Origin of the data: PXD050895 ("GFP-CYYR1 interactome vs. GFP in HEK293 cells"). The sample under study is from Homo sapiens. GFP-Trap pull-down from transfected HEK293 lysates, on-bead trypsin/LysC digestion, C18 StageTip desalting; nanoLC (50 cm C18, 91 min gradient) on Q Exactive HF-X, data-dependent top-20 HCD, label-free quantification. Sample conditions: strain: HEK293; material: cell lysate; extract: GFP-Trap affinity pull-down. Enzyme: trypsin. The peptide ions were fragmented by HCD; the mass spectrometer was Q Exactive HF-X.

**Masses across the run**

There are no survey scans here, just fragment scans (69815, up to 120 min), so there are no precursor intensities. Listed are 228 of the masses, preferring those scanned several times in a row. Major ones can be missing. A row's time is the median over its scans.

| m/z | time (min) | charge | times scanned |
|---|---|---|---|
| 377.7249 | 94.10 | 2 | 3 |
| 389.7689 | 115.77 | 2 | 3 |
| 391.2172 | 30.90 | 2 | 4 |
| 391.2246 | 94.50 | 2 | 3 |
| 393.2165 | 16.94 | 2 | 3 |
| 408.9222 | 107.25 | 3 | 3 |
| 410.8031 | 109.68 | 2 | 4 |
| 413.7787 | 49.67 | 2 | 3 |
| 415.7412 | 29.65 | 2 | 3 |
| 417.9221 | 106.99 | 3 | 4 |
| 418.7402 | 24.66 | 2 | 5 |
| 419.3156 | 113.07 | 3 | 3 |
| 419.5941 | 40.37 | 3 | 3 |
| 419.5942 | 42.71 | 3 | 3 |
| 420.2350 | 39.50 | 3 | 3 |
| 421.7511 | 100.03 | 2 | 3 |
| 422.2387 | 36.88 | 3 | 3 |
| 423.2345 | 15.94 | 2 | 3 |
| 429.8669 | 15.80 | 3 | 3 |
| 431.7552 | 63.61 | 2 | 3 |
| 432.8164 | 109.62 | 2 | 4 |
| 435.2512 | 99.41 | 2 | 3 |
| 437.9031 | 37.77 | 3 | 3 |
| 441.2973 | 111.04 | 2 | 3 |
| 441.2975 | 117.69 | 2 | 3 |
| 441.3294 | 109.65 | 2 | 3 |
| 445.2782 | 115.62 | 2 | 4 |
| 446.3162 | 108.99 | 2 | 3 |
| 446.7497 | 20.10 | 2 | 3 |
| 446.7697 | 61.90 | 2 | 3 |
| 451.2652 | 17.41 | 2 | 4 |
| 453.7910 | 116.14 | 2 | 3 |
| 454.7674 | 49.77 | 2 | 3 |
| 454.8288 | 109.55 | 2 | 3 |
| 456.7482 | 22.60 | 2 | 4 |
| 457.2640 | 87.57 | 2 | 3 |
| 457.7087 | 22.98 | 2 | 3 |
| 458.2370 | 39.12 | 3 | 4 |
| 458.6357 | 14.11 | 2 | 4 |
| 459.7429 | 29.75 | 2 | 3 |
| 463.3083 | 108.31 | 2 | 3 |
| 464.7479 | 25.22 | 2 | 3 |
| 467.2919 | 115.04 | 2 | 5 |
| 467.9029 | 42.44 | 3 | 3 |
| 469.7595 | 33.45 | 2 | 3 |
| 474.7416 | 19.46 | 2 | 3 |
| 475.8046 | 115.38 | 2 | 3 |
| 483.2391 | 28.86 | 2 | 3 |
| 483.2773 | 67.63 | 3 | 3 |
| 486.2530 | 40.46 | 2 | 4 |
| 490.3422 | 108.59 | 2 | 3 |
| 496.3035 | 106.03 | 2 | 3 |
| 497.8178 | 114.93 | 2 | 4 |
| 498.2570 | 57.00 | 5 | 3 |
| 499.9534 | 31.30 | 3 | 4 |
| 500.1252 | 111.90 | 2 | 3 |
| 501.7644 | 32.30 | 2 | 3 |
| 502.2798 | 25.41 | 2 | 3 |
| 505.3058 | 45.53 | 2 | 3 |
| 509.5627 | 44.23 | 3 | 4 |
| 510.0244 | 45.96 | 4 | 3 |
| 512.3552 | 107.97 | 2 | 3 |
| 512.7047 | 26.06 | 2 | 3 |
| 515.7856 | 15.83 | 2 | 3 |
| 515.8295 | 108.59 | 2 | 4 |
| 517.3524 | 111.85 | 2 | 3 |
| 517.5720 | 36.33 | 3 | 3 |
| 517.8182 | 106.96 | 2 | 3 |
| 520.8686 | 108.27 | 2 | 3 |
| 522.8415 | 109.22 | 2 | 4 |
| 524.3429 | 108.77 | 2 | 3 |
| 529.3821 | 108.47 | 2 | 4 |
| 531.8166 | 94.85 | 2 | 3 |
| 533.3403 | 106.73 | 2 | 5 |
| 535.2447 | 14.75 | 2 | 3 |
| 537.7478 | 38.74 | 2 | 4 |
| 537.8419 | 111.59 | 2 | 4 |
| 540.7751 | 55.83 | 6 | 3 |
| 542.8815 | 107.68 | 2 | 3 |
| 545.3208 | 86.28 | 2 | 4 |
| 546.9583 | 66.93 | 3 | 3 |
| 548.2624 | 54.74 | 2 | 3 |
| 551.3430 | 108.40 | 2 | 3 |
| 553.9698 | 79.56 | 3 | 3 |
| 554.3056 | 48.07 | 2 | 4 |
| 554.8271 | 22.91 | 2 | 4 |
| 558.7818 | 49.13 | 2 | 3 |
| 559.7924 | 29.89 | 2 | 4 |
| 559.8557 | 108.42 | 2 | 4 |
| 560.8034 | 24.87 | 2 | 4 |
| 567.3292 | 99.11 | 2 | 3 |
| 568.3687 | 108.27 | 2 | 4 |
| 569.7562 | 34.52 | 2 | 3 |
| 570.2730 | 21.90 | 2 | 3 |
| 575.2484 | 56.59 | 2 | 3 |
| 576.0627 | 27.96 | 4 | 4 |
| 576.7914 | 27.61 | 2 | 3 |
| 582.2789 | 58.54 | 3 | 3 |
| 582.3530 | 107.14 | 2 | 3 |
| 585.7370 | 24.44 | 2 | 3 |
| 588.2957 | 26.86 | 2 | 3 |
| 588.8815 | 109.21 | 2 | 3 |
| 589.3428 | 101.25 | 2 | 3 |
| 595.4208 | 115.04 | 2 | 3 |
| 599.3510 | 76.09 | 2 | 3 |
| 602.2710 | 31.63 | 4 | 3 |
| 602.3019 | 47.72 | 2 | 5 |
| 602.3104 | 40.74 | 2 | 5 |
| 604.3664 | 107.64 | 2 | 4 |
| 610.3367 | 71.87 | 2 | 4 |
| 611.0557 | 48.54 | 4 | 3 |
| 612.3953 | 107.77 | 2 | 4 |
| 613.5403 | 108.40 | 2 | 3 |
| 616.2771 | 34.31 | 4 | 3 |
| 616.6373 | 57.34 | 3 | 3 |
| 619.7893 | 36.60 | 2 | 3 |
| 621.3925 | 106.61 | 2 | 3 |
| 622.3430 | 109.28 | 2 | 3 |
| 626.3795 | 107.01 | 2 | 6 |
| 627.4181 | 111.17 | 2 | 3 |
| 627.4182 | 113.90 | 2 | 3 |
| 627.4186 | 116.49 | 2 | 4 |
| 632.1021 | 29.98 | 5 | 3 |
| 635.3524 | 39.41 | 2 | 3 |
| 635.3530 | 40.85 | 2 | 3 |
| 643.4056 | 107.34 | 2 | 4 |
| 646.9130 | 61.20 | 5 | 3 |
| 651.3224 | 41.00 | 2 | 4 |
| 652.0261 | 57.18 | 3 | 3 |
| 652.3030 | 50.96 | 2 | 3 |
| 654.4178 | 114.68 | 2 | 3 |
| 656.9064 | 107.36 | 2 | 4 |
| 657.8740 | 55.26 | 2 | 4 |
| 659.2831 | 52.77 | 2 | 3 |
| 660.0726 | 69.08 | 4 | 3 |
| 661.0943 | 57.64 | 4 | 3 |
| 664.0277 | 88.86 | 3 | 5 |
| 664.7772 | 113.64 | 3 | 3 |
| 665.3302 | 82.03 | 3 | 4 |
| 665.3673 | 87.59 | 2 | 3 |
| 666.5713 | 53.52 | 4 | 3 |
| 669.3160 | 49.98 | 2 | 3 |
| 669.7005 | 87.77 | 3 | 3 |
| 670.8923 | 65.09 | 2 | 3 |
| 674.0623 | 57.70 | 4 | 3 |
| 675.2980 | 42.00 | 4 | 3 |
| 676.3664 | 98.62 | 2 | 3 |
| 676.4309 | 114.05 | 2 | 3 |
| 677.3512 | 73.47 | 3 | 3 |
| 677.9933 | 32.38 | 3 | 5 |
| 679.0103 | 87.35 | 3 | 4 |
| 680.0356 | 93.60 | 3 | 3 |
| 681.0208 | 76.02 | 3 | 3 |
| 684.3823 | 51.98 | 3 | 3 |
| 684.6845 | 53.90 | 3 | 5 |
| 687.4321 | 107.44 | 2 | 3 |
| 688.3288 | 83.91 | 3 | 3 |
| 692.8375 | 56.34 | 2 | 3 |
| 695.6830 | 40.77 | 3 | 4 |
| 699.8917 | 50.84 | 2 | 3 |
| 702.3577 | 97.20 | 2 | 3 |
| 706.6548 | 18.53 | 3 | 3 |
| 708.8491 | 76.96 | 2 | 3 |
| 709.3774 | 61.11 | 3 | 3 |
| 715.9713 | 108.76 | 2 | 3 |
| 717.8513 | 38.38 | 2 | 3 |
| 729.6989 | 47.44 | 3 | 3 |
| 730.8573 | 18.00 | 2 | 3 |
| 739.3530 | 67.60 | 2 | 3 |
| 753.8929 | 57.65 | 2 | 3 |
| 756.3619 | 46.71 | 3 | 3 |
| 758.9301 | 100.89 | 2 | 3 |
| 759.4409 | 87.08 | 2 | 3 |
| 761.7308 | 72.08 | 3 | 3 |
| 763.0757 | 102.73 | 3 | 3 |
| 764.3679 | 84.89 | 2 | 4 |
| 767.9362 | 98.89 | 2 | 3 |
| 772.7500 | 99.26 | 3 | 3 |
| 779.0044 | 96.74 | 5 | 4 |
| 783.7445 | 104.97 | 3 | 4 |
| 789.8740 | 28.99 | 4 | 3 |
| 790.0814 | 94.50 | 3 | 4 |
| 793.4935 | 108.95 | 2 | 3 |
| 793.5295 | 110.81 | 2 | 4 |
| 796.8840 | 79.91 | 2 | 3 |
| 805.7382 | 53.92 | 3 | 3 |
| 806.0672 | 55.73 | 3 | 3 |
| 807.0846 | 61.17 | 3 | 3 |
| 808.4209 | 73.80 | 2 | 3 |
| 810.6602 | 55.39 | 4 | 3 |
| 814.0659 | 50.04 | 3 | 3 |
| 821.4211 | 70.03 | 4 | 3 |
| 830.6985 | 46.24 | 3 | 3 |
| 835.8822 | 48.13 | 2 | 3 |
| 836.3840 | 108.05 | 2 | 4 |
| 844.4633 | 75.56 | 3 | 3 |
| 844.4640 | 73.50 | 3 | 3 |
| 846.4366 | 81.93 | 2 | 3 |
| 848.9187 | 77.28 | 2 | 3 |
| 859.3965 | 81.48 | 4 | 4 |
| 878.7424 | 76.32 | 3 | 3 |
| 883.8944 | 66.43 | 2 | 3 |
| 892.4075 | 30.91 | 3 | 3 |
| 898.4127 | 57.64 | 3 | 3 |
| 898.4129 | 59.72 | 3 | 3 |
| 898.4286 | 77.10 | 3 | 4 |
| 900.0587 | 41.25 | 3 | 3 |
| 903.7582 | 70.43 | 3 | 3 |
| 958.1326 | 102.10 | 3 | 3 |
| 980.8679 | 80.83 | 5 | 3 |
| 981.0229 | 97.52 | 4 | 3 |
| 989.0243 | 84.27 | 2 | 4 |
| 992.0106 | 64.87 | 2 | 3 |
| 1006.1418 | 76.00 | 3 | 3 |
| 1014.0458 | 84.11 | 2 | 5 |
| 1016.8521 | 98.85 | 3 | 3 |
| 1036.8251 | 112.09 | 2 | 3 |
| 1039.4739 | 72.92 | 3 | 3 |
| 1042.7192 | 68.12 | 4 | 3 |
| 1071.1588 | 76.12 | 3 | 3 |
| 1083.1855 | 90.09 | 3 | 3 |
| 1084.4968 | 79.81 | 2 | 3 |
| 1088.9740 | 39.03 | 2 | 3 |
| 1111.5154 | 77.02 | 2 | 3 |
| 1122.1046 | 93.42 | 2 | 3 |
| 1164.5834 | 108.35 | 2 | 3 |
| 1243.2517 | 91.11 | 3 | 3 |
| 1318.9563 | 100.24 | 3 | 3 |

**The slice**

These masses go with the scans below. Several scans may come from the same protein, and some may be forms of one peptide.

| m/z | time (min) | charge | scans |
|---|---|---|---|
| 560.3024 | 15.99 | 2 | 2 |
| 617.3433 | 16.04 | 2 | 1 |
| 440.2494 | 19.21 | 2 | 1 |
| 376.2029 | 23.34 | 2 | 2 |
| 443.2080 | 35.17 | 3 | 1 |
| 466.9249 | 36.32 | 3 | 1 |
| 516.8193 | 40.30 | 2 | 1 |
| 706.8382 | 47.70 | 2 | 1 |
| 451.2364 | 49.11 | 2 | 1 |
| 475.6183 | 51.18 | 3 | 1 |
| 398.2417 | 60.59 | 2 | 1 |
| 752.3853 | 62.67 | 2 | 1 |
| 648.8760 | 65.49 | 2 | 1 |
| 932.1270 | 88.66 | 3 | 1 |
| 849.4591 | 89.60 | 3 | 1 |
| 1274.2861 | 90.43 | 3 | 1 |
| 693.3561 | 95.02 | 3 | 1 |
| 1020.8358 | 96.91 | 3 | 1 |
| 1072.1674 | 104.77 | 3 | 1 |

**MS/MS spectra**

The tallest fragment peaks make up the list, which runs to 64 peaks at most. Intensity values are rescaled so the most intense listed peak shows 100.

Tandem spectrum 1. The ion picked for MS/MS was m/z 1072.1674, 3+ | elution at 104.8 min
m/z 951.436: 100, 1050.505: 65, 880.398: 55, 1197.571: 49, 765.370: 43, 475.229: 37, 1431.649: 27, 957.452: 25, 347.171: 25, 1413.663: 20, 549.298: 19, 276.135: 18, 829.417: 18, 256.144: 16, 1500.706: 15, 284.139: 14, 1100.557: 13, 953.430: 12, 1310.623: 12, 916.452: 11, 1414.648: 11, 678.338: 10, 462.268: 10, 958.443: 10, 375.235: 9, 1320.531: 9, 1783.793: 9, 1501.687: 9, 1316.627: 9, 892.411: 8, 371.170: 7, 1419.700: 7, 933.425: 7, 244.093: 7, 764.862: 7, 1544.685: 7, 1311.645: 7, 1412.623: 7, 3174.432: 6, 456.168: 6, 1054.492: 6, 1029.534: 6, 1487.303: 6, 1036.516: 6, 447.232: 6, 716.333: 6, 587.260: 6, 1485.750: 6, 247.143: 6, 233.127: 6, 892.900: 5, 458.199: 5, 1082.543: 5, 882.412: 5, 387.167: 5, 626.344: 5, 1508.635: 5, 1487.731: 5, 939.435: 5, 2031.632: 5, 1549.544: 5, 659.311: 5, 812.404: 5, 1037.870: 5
Interpretation: AGFAQPSGLSLASEDPWSCLFVADSESSTVR - near certain, 99%
From: NHL repeat-containing protein 2 (NHLRC2, Q8NBF2)
Identified fragments: {"375.235": "y3", "462.268": "y4", "549.298": "y5", "678.338": "y6", "765.370": "y7", "880.398": "y8", "951.436": "y9", "1050.505": "y10", "1197.571": "y11", "1413.663": "y13", "1500.706": "y14", "892.411": "y16^2+", "276.135": "b3", "347.171": "b4", "475.229": "b5", "659.311": "b7", "716.333": "b8", "829.417": "b9", "916.452": "b10", "1029.534": "b11", "1100.557": "b12", "1316.627": "b14", "933.425": "y9-H2O", "458.199": "b5-NH3", "1414.648": "b15-NH3", "447.232": "a5", "247.143": "int. FV", "256.144": "int. PW-CO", "284.139": "int. PW", "371.170": "int. PWS", "587.260": "int. PWSCL"}

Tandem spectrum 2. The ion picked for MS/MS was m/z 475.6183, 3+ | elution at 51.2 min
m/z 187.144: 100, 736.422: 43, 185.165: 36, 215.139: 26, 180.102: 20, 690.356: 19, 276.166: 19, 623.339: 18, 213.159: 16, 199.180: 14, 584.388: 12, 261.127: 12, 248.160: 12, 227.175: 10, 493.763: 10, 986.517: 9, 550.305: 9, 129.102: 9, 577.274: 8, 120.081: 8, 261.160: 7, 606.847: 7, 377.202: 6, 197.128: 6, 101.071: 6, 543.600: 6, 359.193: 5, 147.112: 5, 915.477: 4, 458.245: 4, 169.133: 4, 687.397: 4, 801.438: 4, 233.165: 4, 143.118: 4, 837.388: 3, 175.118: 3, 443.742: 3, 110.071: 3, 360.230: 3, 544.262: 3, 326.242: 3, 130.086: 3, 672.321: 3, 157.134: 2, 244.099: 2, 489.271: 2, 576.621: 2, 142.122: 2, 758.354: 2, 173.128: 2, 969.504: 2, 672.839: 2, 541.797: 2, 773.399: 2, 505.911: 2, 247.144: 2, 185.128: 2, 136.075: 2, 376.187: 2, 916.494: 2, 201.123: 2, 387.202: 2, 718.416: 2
Interpretation: LVILANNCPALRK - near certain, 99%
From: Large ribosomal subunit protein eL30 (RPL30, P62888)
Identified fragments: {"147.112": "y1", "584.388": "y5", "687.397": "y6", "801.438": "y7", "915.477": "y8", "458.245": "y8^2+", "986.517": "y9", "493.763": "y9^2+", "550.305": "y10^2+", "606.847": "y11^2+", "213.159": "b2", "326.242": "b3", "129.102": "y1-H2O", "130.086": "y1-NH3", "541.797": "y10-NH3^2+", "185.165": "a2"}

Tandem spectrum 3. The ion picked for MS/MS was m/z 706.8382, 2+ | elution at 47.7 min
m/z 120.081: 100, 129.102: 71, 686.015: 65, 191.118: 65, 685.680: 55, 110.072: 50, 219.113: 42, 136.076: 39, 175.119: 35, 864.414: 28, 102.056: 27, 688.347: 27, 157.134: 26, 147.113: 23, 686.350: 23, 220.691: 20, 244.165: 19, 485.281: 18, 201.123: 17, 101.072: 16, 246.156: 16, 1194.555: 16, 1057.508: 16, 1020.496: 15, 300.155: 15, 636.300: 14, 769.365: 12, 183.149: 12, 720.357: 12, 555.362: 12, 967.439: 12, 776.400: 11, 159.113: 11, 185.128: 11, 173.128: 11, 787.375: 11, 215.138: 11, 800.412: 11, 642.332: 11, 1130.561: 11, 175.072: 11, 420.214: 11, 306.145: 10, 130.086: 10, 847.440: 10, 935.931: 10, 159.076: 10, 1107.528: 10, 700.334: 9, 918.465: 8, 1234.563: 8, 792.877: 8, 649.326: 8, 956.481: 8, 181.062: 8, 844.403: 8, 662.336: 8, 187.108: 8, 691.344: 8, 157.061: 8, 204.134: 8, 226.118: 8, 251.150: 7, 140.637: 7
Interpretation: AFSSGVDLSM(+15.99)ASPK - near certain, 99%
From: E3 ubiquitin-protein ligase RNF135 (RNF135, Q8IUD6)
Identified fragments: {"147.113": "y1", "244.165": "y2", "636.300": "y6", "1020.496": "y10", "1107.528": "y11", "1194.555": "y12", "219.113": "b2", "306.145": "b3", "864.414": "b9", "129.102": "y1-H2O", "130.086": "y1-NH3", "800.412": "y8-CH4SO", "1130.561": "y12-CH4SO", "191.118": "a2", "120.081": "immonium F"}

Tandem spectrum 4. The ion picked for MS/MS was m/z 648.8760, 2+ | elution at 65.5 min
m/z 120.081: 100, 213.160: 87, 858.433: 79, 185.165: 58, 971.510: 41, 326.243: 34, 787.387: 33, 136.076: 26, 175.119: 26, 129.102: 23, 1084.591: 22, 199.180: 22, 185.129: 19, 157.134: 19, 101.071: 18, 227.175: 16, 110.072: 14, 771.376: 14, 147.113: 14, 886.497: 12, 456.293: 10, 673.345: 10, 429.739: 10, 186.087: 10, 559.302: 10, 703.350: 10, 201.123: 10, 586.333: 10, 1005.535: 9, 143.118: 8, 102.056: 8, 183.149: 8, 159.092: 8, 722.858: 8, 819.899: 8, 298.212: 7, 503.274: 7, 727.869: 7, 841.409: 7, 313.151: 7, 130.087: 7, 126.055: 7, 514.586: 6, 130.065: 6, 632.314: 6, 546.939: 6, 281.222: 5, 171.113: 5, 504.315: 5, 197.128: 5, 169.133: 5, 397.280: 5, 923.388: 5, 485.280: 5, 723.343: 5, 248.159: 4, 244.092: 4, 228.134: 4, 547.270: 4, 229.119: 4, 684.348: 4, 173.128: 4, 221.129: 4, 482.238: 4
Relative to scan 2, the neutral mass is about 128.10 Da lighter. Shared peaks include that scan's b2 and b3. Shifted by that mass: scan 2's y5 to 456.293 (y4 here), y6 to 559.302 (y5 here), y7 to 673.345 (y6 here), y8 to 787.387 (y7 here), y9 to 858.433 (y8 here).
Interpretation: LVILANNCPALR - near certain, 99%
From: Large ribosomal subunit protein eL30 (RPL30, P62888)
Identified fragments: {"175.119": "y1", "456.293": "y4", "559.302": "y5", "673.345": "y6", "787.387": "y7", "858.433": "y8", "971.510": "y9", "1084.591": "y10", "213.160": "b2", "326.243": "b3", "185.165": "a2", "157.134": "int. LA-CO", "185.129": "int. LA", "186.087": "int. AN", "199.180": "int. IL-CO", "227.175": "int. IL", "298.212": "int. ILA", "397.280": "int. VILA"}

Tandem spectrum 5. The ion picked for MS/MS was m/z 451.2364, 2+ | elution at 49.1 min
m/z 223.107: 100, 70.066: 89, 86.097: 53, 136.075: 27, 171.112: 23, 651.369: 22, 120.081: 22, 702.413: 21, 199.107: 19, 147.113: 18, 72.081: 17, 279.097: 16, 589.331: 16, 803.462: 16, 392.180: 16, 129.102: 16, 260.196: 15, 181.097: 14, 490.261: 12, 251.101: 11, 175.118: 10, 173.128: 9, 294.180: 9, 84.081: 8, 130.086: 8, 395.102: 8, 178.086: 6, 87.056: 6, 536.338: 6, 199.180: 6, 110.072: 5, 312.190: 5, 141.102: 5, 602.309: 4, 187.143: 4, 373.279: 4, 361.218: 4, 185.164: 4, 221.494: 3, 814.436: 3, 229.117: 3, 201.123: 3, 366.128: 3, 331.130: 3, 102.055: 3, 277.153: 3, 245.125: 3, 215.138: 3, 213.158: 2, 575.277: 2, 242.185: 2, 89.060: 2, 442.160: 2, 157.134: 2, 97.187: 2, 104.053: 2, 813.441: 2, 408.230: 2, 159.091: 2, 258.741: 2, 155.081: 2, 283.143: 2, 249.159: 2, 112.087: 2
Interpretation: SYDYLLK - near certain, 99%
From: Ras-related protein Rab-40C (RAB40C, Q96S21)
Identified fragments: {"147.113": "y1", "260.196": "y2", "373.279": "y3", "536.338": "y4", "651.369": "y5", "814.436": "y6", "251.101": "b2", "366.128": "b3", "129.102": "y1-H2O", "130.086": "y1-NH3", "242.185": "y2-H2O", "223.107": "a2", "392.180": "int. DYL", "442.160": "int. YDY", "84.081": "immonium K-NH3", "86.097": "immonium L/I", "136.075": "immonium Y"}

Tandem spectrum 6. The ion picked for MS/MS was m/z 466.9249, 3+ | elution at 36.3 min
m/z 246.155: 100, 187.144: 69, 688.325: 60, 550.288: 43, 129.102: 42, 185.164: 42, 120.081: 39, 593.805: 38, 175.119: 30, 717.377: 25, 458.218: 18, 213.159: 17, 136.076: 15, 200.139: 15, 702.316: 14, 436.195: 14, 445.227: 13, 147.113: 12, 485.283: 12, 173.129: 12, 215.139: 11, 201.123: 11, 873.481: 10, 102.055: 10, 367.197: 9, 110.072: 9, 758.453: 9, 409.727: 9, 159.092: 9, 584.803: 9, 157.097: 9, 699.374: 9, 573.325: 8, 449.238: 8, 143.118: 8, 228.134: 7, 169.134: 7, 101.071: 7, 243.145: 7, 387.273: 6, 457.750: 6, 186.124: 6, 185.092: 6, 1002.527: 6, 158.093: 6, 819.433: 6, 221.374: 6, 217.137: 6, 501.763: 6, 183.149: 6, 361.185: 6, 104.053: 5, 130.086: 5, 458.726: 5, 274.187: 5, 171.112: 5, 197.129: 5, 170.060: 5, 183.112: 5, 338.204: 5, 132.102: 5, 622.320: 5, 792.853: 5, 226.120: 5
Interpretation: VLSPEDGKADIVR - near certain, 99%
From: Dehydrodolichyl diphosphate synthase complex subunit NUS1 (NUS1, Q96E22)
Identified fragments: {"175.119": "y1", "274.187": "y2", "387.273": "y3", "573.325": "y5", "758.453": "y7", "873.481": "y8", "1002.527": "y9", "501.763": "y9^2+", "550.288": "y10^2+", "367.197": "y10^3+", "593.805": "y11^2+", "213.159": "b2", "449.238": "b9^2+", "158.093": "y1-NH3", "584.803": "y11-H2O^2+", "185.164": "a2", "102.055": "immonium E"}

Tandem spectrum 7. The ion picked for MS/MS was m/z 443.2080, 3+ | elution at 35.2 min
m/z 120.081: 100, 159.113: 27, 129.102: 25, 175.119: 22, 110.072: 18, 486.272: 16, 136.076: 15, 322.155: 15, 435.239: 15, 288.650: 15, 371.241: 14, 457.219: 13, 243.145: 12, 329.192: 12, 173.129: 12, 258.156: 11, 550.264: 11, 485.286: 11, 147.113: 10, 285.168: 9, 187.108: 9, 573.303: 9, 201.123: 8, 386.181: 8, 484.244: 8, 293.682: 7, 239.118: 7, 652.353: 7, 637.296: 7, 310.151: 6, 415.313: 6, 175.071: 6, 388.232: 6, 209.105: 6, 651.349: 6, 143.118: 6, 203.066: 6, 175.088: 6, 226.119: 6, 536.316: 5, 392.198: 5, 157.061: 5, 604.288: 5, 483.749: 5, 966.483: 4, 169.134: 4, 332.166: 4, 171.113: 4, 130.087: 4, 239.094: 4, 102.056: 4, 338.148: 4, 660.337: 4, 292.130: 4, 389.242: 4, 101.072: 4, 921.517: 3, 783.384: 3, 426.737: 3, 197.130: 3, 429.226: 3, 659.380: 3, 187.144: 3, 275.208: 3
Interpretation: FTHAFSSDLM(+15.99)R - near certain, 99%
From: Fructose-2,6-bisphosphatase TIGAR (TIGAR, Q9NQ88)
Identified fragments: {"175.119": "y1", "322.155": "y2", "435.239": "y3", "550.264": "y4", "637.296": "y5", "386.181": "b3", "457.219": "b4", "604.288": "b5", "258.156": "y2-CH4SO", "371.241": "y3-CH4SO", "573.303": "y5-CH4SO", "310.151": "y5-H2O^2+", "429.226": "a4", "110.072": "immonium H", "120.081": "immonium F"}

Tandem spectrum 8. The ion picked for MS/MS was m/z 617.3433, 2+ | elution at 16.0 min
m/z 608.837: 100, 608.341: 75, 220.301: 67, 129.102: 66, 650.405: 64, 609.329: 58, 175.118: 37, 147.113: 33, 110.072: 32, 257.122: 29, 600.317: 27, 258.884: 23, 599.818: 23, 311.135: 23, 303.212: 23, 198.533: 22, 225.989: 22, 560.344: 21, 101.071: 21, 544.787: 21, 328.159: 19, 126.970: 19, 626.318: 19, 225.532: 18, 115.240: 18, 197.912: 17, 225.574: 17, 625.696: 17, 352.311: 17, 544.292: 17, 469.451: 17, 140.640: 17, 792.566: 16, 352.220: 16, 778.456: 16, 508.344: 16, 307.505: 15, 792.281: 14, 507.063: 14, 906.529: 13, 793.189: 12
Interpretation: QGAAQQPHLRK - near certain, 99%
From: E3 ubiquitin-protein ligase RNF135 (RNF135, Q8IUD6)
Identified fragments: {"147.113": "y1", "303.212": "y2", "650.405": "y5", "778.456": "y6", "906.529": "y7", "257.122": "b3", "328.159": "b4", "544.292": "b10^2+", "129.102": "y1-H2O", "544.787": "y10-NH3^2+", "311.135": "b4-NH3", "101.071": "a1", "608.341": "parent-H2O^2+", "608.837": "parent-NH3^2+", "110.072": "immonium H"}

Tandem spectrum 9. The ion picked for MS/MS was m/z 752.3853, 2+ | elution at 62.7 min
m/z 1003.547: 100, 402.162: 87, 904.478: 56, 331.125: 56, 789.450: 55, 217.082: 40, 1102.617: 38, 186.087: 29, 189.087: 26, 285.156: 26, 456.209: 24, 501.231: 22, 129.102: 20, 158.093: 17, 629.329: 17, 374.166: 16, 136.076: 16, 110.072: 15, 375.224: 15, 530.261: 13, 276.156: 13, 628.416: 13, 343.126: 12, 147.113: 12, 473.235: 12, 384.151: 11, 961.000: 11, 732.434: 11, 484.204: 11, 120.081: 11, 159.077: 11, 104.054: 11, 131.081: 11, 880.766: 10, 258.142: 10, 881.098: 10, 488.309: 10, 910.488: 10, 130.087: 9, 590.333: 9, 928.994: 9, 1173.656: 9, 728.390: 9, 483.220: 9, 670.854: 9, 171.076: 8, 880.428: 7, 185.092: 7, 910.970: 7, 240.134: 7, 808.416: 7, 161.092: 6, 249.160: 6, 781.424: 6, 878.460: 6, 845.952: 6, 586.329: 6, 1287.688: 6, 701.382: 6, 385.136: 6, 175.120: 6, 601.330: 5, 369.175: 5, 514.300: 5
Interpretation: SENAVVDGPFLVEK - near certain, 99%
From: NHL repeat-containing protein 2 (NHLRC2, Q8NBF2)
Identified fragments: {"147.113": "y1", "276.156": "y2", "375.224": "y3", "488.309": "y4", "732.434": "y6", "789.450": "y7", "904.478": "y8", "1003.547": "y9", "1102.617": "y10", "1173.656": "y11", "1287.688": "y12", "217.082": "b2", "331.125": "b3", "402.162": "b4", "501.231": "b5", "129.102": "y1-H2O", "130.087": "y1-NH3", "258.142": "y2-H2O", "384.151": "b4-H2O", "385.136": "b4-NH3", "483.220": "b5-H2O", "484.204": "b5-NH3", "189.087": "a2", "374.166": "a4", "473.235": "a5", "158.093": "int. NA-CO", "186.087": "int. NA", "285.156": "int. NAV", "369.175": "int. VDGP", "586.329": "int. PFLVE", "120.081": "immonium F"}

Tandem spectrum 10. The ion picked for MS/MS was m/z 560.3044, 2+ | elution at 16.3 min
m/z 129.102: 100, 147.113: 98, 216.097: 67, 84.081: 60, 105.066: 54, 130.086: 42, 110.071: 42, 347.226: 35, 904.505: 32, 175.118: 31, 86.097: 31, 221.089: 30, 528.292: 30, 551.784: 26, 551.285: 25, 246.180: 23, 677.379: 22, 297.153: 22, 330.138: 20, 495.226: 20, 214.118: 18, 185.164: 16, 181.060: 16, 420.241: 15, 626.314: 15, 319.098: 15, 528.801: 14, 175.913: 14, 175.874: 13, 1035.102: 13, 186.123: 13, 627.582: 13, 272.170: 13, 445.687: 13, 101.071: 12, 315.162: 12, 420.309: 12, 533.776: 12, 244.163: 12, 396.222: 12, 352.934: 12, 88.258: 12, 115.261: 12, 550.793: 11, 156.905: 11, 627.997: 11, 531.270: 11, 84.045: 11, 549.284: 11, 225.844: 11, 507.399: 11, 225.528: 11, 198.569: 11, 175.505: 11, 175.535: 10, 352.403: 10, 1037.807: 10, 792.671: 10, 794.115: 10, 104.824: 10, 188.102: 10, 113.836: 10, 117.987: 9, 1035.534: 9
Interpretation: SQNLKESSVK - near certain, 99%
From: Lysine-specific demethylase 3A (KDM3A, Q9Y4C1)
Identified fragments: {"147.113": "y1", "246.180": "y2", "420.241": "y4", "549.284": "y5", "677.379": "y6", "904.505": "y8", "216.097": "b2", "330.138": "b3", "129.102": "y1-H2O", "130.086": "y1-NH3", "531.270": "y5-H2O", "188.102": "a2", "551.784": "parent-NH3^2+", "84.045": "immonium E-H2O", "84.081": "immonium K-NH3", "86.097": "immonium L/I", "101.071": "immonium Q"}

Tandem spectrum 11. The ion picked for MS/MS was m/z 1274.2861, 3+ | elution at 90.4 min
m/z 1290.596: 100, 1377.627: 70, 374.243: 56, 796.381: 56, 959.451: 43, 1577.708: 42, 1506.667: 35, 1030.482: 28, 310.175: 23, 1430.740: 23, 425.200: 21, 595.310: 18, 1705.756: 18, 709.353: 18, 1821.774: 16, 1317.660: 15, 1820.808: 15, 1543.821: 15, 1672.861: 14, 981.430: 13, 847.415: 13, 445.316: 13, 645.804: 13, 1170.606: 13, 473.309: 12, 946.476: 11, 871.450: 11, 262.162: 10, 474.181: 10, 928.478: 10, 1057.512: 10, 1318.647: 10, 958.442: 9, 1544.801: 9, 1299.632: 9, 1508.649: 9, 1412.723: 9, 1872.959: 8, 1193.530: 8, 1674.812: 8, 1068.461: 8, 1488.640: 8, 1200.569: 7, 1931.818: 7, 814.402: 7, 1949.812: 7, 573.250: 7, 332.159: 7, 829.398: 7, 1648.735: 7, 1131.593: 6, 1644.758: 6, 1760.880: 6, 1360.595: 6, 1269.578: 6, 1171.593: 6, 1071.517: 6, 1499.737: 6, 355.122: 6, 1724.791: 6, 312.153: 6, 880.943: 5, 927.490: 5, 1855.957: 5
Interpretation: FLLVGDSDVGKGEILESLQDGAAESPYAYSNGIDYK - near certain, 99%
From: Ras-related protein Rab-40C (RAB40C, Q96S21)
Identified fragments: {"310.175": "y2", "425.200": "y3", "595.310": "y5", "709.353": "y6", "796.381": "y7", "959.451": "y8", "1030.482": "y9", "1193.530": "y10", "1290.596": "y11", "645.804": "y11^2+", "1377.627": "y12", "1506.667": "y13", "1577.708": "y14", "1648.735": "y15", "1705.756": "y16", "1820.808": "y17", "374.243": "b3", "473.309": "b4", "847.415": "b8", "946.476": "b9", "1131.593": "b11", "1317.660": "b13", "1430.740": "b14", "1543.821": "b15", "1672.861": "b16", "1872.959": "b18", "1360.595": "y12-NH3", "1488.640": "y13-H2O", "1931.818": "y18-NH3", "829.398": "b8-H2O", "928.478": "b9-H2O", "1170.606": "b12-H2O", "1171.593": "b12-NH3", "1299.632": "b13-H2O", "1412.723": "b14-H2O", "871.450": "b17-H2O^2+", "1855.957": "b18-NH3", "445.316": "a4", "332.159": "int. PYA"}

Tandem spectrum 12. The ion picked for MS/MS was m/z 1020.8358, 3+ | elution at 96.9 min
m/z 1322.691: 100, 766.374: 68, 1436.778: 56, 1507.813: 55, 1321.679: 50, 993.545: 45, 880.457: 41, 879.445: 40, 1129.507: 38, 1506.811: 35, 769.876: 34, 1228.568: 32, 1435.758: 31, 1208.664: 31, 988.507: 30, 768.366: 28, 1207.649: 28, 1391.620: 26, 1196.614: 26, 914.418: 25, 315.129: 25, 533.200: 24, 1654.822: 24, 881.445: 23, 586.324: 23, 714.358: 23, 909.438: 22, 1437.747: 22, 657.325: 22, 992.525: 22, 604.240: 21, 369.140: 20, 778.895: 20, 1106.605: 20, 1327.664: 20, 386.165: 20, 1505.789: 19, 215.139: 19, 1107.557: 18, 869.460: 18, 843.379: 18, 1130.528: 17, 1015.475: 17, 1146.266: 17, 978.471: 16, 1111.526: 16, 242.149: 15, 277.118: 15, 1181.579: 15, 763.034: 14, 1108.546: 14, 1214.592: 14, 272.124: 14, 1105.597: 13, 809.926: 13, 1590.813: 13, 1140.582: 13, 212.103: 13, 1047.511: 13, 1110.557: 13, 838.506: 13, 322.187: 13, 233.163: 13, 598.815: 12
Interpretation: IVNLREIQDDMQTLYVNTAADSFEFK - very likely, 90%
From: Structural maintenance of chromosomes flexible hinge domain-containing protein 1 (SMCHD1, A6NHR9)
Identified fragments: {"657.325": "y5", "843.379": "y7", "914.418": "y8", "1015.475": "y9", "1129.507": "y10", "1228.568": "y11", "1391.620": "y12", "838.506": "b7", "1196.614": "b10", "598.815": "b10^2+", "1327.664": "b11", "778.895": "b13^2+", "769.876": "b13-H2O^2+"}
Apparently also in the isolation window: ANEAM(+15.99)AIDTLLISDELFR, 2+, precursor 1019.51. Ions: b3 315.129, y2 322.187, b4 386.165, b5 533.200, y7 879.445

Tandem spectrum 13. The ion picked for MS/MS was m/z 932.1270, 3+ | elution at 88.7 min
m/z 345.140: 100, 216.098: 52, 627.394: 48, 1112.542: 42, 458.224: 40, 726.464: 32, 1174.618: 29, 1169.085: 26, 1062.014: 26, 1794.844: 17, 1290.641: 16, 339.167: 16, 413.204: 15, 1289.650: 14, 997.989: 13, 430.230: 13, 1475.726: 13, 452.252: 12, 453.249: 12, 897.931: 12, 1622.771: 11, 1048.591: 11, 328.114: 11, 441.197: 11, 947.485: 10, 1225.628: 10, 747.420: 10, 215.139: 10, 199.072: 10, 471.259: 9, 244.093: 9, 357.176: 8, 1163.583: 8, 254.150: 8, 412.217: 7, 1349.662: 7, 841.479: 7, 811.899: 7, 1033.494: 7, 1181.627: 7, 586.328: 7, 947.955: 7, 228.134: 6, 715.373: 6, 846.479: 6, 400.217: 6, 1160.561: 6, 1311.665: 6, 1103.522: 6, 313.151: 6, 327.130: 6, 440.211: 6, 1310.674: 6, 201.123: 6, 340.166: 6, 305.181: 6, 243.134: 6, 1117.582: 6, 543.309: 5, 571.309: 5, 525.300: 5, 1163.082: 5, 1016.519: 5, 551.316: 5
Interpretation: TNEIITGATVGDFWDGFEDVPNRLK - near certain, 99%
From: Lysine-specific demethylase 3A (KDM3A, Q9Y4C1)
Identified fragments: {"627.394": "y5", "726.464": "y6", "841.479": "y7", "1117.582": "y9", "1174.618": "y10", "1289.650": "y11", "1475.726": "y12", "1622.771": "y13", "811.899": "y13^2+", "1794.844": "y15", "897.931": "y15^2+", "997.989": "y17^2+", "1033.494": "y18^2+", "1062.014": "y19^2+", "1112.542": "y20^2+", "1169.085": "y21^2+", "1225.628": "y22^2+", "216.098": "b2", "345.140": "b3", "458.224": "b4", "571.309": "b5", "1103.522": "y20-H2O^2+", "1160.561": "y21-NH3^2+", "199.072": "b2-NH3", "327.130": "b3-H2O", "328.114": "b3-NH3", "440.211": "b4-H2O", "441.197": "b4-NH3", "430.230": "a4", "543.309": "a5", "201.123": "int. TV", "215.139": "int. IT", "243.134": "int. EI", "244.093": "int. NE", "339.167": "int. NEI-H2O", "357.176": "int. NEI"}

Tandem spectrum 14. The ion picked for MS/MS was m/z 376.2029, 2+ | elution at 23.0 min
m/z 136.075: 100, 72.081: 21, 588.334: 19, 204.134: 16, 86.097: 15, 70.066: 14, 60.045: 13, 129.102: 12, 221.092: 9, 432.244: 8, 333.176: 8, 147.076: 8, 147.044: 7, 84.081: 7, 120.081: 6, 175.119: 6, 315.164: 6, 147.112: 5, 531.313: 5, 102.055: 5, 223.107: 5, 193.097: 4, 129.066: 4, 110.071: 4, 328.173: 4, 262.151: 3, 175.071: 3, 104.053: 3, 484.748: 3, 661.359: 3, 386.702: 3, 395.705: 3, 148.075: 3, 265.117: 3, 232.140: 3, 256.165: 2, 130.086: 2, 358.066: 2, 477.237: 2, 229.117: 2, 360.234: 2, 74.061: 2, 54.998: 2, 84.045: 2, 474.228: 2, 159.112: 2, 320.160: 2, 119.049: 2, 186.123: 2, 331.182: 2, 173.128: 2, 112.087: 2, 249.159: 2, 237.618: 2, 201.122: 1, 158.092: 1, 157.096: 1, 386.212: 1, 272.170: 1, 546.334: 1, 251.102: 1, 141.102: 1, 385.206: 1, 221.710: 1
Interpretation: YGVVEGK - near certain, 99%
From: Fructose-2,6-bisphosphatase TIGAR (TIGAR, Q9NQ88)
Identified fragments: {"147.112": "y1", "204.134": "y2", "333.176": "y3", "432.244": "y4", "531.313": "y5", "588.334": "y6", "221.092": "b2", "320.160": "b3", "129.102": "y1-H2O", "130.086": "y1-NH3", "186.123": "y2-H2O", "315.164": "y3-H2O", "193.097": "a2", "157.096": "int. GV", "201.122": "int. VE-CO", "229.117": "int. VE", "256.165": "int. GVV", "385.206": "int. GVVE", "72.081": "immonium V", "84.045": "immonium E-H2O", "84.081": "immonium K-NH3", "102.055": "immonium E", "136.075": "immonium Y"}

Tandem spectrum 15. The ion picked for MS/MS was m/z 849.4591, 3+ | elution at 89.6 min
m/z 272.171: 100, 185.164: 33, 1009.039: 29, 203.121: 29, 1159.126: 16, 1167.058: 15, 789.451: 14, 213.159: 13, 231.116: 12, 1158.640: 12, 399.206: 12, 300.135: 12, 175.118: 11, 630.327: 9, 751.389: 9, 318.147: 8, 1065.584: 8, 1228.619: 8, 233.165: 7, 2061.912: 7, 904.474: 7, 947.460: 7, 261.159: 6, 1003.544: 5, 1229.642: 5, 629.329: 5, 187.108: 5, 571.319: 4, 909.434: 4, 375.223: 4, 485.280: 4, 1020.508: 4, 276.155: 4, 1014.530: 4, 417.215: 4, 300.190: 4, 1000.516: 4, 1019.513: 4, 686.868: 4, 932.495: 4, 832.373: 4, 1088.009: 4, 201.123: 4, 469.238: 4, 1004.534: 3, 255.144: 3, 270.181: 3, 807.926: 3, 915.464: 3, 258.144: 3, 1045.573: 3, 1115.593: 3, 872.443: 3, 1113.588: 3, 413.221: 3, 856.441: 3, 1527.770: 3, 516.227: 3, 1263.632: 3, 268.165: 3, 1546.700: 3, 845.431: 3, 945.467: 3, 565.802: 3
Compared with scan 9, the neutral mass is about 1042.60 Da heavier. The peaks in common include scan 9's y2, y3, y7, y8 and y9.
Interpretation: MVSVLPIFRSENAVVDGPFLVEK - very likely, 90%
From: NHL repeat-containing protein 2 (NHLRC2, Q8NBF2)
Identified fragments: {"276.155": "y2", "375.223": "y3", "789.451": "y7", "904.474": "y8", "1003.544": "y9", "1009.039": "y18^2+", "1065.584": "y19^2+", "1158.640": "y21^2+", "231.116": "b2", "318.147": "b3", "417.215": "b4", "258.144": "y2-H2O", "1000.516": "y18-NH3^2+", "300.135": "b3-H2O", "399.206": "b4-H2O", "203.121": "a2", "270.181": "int. AVV", "300.190": "int. SVL"}

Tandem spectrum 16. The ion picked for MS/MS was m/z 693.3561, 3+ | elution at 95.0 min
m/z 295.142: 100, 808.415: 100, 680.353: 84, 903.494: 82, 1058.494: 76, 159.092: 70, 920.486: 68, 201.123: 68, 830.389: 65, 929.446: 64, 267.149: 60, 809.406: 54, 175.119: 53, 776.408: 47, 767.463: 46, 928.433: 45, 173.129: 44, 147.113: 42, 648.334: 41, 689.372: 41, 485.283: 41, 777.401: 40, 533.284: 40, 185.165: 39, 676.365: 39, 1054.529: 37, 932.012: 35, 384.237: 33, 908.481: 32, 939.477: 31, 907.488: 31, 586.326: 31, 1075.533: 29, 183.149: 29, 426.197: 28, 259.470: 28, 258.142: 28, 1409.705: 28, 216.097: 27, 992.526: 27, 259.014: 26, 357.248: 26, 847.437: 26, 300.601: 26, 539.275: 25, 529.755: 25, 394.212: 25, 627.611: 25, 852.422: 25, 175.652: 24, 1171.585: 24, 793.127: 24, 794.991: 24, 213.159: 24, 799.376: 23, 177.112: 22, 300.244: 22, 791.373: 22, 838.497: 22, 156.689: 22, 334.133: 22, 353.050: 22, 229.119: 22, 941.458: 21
Interpretation: KGSVDEDVVELVQFLNMR - very likely, 90%
From: tRNA wybutosine-synthesizing protein 3 homolog (TYW3, Q6IPR3)
Identified fragments: {"175.119": "y1", "533.284": "y4", "267.149": "y4^2+", "680.353": "y5", "808.415": "y6", "907.488": "y7", "830.389": "b8", "929.446": "b9", "1058.494": "b10", "529.755": "b10^2+", "1171.585": "b11", "791.373": "y6-NH3"}

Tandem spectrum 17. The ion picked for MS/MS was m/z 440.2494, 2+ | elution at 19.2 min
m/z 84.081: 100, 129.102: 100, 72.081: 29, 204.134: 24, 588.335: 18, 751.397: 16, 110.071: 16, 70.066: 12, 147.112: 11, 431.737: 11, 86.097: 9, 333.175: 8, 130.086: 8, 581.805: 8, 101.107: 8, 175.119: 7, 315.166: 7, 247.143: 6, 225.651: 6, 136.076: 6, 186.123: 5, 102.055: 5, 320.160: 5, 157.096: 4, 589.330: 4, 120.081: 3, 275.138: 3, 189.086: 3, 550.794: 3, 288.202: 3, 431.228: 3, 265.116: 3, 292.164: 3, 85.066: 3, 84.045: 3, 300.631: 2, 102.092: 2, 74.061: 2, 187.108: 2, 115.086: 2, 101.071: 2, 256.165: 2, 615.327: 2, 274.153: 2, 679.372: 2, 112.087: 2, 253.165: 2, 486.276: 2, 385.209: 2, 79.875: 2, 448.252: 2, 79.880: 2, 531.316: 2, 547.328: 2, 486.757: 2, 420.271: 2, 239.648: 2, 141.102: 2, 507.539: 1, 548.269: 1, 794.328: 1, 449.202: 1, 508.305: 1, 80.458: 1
Against scan 14, the neutral mass is about 128.09 Da heavier. Shared peaks include that scan's y1, y2, y3, y5 and y6. Moved by the same mass: that scan's b3 to 448.252 (b4 here).
Interpretation: KYGVVEGK - near certain, 99%
From: Fructose-2,6-bisphosphatase TIGAR (TIGAR, Q9NQ88)
Identified fragments: {"147.112": "y1", "204.134": "y2", "333.175": "y3", "531.316": "y5", "588.335": "y6", "751.397": "y7", "292.164": "b2", "448.252": "b4", "547.328": "b5", "129.102": "y1-H2O", "130.086": "y1-NH3", "186.123": "y2-H2O", "187.108": "y2-NH3", "315.166": "y3-H2O", "274.153": "b2-H2O", "275.138": "b2-NH3", "431.228": "b4-NH3", "101.107": "a1", "431.737": "parent-NH3^2+", "256.165": "int. GVV", "320.160": "int. YGV", "385.209": "int. GVVE", "72.081": "immonium V", "84.045": "immonium E-H2O", "84.081": "immonium K-NH3", "102.055": "immonium E", "136.076": "immonium Y"}

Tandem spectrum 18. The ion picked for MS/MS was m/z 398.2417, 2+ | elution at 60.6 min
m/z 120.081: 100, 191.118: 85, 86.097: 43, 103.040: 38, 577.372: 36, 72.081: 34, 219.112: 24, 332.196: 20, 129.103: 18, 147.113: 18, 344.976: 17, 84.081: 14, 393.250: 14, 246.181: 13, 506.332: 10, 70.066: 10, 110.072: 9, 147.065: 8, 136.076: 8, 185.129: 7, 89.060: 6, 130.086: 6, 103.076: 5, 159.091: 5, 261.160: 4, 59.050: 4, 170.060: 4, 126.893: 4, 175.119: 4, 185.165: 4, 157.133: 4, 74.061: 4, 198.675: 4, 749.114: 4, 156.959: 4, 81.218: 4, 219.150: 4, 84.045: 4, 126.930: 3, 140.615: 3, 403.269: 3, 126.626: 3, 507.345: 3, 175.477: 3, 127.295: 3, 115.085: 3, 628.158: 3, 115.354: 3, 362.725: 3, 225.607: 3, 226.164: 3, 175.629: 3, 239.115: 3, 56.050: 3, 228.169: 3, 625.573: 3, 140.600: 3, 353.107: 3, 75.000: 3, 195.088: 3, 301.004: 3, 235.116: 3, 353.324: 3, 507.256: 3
Interpretation: AFALFVK - near certain, 99%
From: Thiosulfate sulfurtransferase/rhodanese-like domain-containing protein 2 (TSTD2, Q5T7W7)
Identified fragments: {"147.113": "y1", "246.181": "y2", "393.250": "y3", "506.332": "y4", "577.372": "y5", "362.725": "y6^2+", "219.112": "b2", "129.103": "y1-H2O", "130.086": "y1-NH3", "228.169": "y2-H2O", "191.118": "a2", "157.133": "int. AL-CO", "185.129": "int. AL", "261.160": "int. LF", "332.196": "int. FAL", "72.081": "immonium V", "84.081": "immonium K-NH3", "86.097": "immonium L/I", "120.081": "immonium F"}

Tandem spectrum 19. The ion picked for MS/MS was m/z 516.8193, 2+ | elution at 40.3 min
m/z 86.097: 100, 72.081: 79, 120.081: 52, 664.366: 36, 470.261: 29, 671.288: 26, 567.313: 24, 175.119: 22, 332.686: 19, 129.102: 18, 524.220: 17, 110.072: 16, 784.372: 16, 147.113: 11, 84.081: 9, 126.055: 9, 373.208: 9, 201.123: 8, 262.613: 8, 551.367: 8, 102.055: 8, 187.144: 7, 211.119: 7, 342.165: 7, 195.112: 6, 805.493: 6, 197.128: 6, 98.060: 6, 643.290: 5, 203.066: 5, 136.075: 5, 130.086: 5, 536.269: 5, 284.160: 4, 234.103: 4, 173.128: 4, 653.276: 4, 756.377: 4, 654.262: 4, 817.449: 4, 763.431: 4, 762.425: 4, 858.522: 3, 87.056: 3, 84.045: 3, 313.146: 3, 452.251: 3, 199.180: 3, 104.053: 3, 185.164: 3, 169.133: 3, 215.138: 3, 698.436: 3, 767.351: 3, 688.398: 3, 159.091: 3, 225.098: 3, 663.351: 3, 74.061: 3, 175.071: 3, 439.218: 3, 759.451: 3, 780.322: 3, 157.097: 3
Interpretation: ARFALTVVR - very likely, 90%
From: Fructose-2,6-bisphosphatase TIGAR (TIGAR, Q9NQ88)
Identified fragments: {"175.119": "y1", "805.493": "y7", "759.451": "b7", "858.522": "b8", "211.119": "b2-NH3", "72.081": "immonium V", "74.061": "immonium T", "86.097": "immonium L/I", "120.081": "immonium F"}

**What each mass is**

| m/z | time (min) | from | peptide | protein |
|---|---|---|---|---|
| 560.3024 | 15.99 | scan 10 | SQNLKESSVK | KDM3A |
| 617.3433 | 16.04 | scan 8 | QGAAQQPHLRK | RNF135 |
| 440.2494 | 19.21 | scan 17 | KYGVVEGK | TIGAR |
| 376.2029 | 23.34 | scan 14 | YGVVEGK | TIGAR |
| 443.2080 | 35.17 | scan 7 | FTHAFSSDLM(+15.99)R | TIGAR |
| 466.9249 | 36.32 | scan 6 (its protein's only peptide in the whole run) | VLSPEDGKADIVR | NUS1 (rests on one peptide) |
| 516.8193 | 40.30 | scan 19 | ARFALTVVR | TIGAR |
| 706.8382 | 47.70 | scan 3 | AFSSGVDLSM(+15.99)ASPK | RNF135 |
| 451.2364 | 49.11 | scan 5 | SYDYLLK | RAB40C |
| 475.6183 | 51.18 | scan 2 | LVILANNCPALRK | RPL30 |
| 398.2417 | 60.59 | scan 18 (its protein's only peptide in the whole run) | AFALFVK | TSTD2 (rests on one peptide) |
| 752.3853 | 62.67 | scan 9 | SENAVVDGPFLVEK | NHLRC2 |
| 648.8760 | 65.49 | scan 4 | LVILANNCPALR | RPL30 |
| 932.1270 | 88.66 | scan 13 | TNEIITGATVGDFWDGFEDVPNRLK | KDM3A |
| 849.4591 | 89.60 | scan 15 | MVSVLPIFRSENAVVDGPFLVEK | NHLRC2 |
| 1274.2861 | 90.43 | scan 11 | FLLVGDSDVGKGEILESLQDGAAESPYAYSNGIDYK | RAB40C |
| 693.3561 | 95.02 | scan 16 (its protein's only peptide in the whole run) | KGSVDEDVVELVQFLNMR | TYW3 (rests on one peptide) |
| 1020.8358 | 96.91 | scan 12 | IVNLREIQDDMQTLYVNTAADSFEFK | SMCHD1 |
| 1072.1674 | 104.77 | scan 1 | AGFAQPSGLSLASEDPWSCLFVADSESSTVR | NHLRC2 |

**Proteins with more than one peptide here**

- Scans 1, 9 and 15: 3 peptides of NHL repeat-containing protein 2 (NHLRC2, Q8NBF2). These scans cover residues 407-437 and 565-587 of its 726 residues.
- Scans 2 and 4: 2 peptides of Large ribosomal subunit protein eL30 (RPL30, P62888). These scans cover residues 45-57 of its 115 residues.
- Scans 3 and 8: 2 peptides of E3 ubiquitin-protein ligase RNF135 (RNF135, Q8IUD6). These scans cover residues 64-74 and 173-186 of its 432 residues.
- Scans 5 and 11: 2 peptides of Ras-related protein Rab-40C (RAB40C, Q96S21). These scans cover residues 10-52 of its 281 residues.
- Scans 7, 14, 17 and 19: 4 peptides of Fructose-2,6-bisphosphatase TIGAR (TIGAR, Q9NQ88). These scans cover residues 2-10, 51-61 and 91-98 of its 270 residues.
- Scans 10 and 13: 2 peptides of Lysine-specific demethylase 3A (KDM3A, Q9Y4C1). These scans cover residues 481-490 and 1011-1035 of its 1321 residues.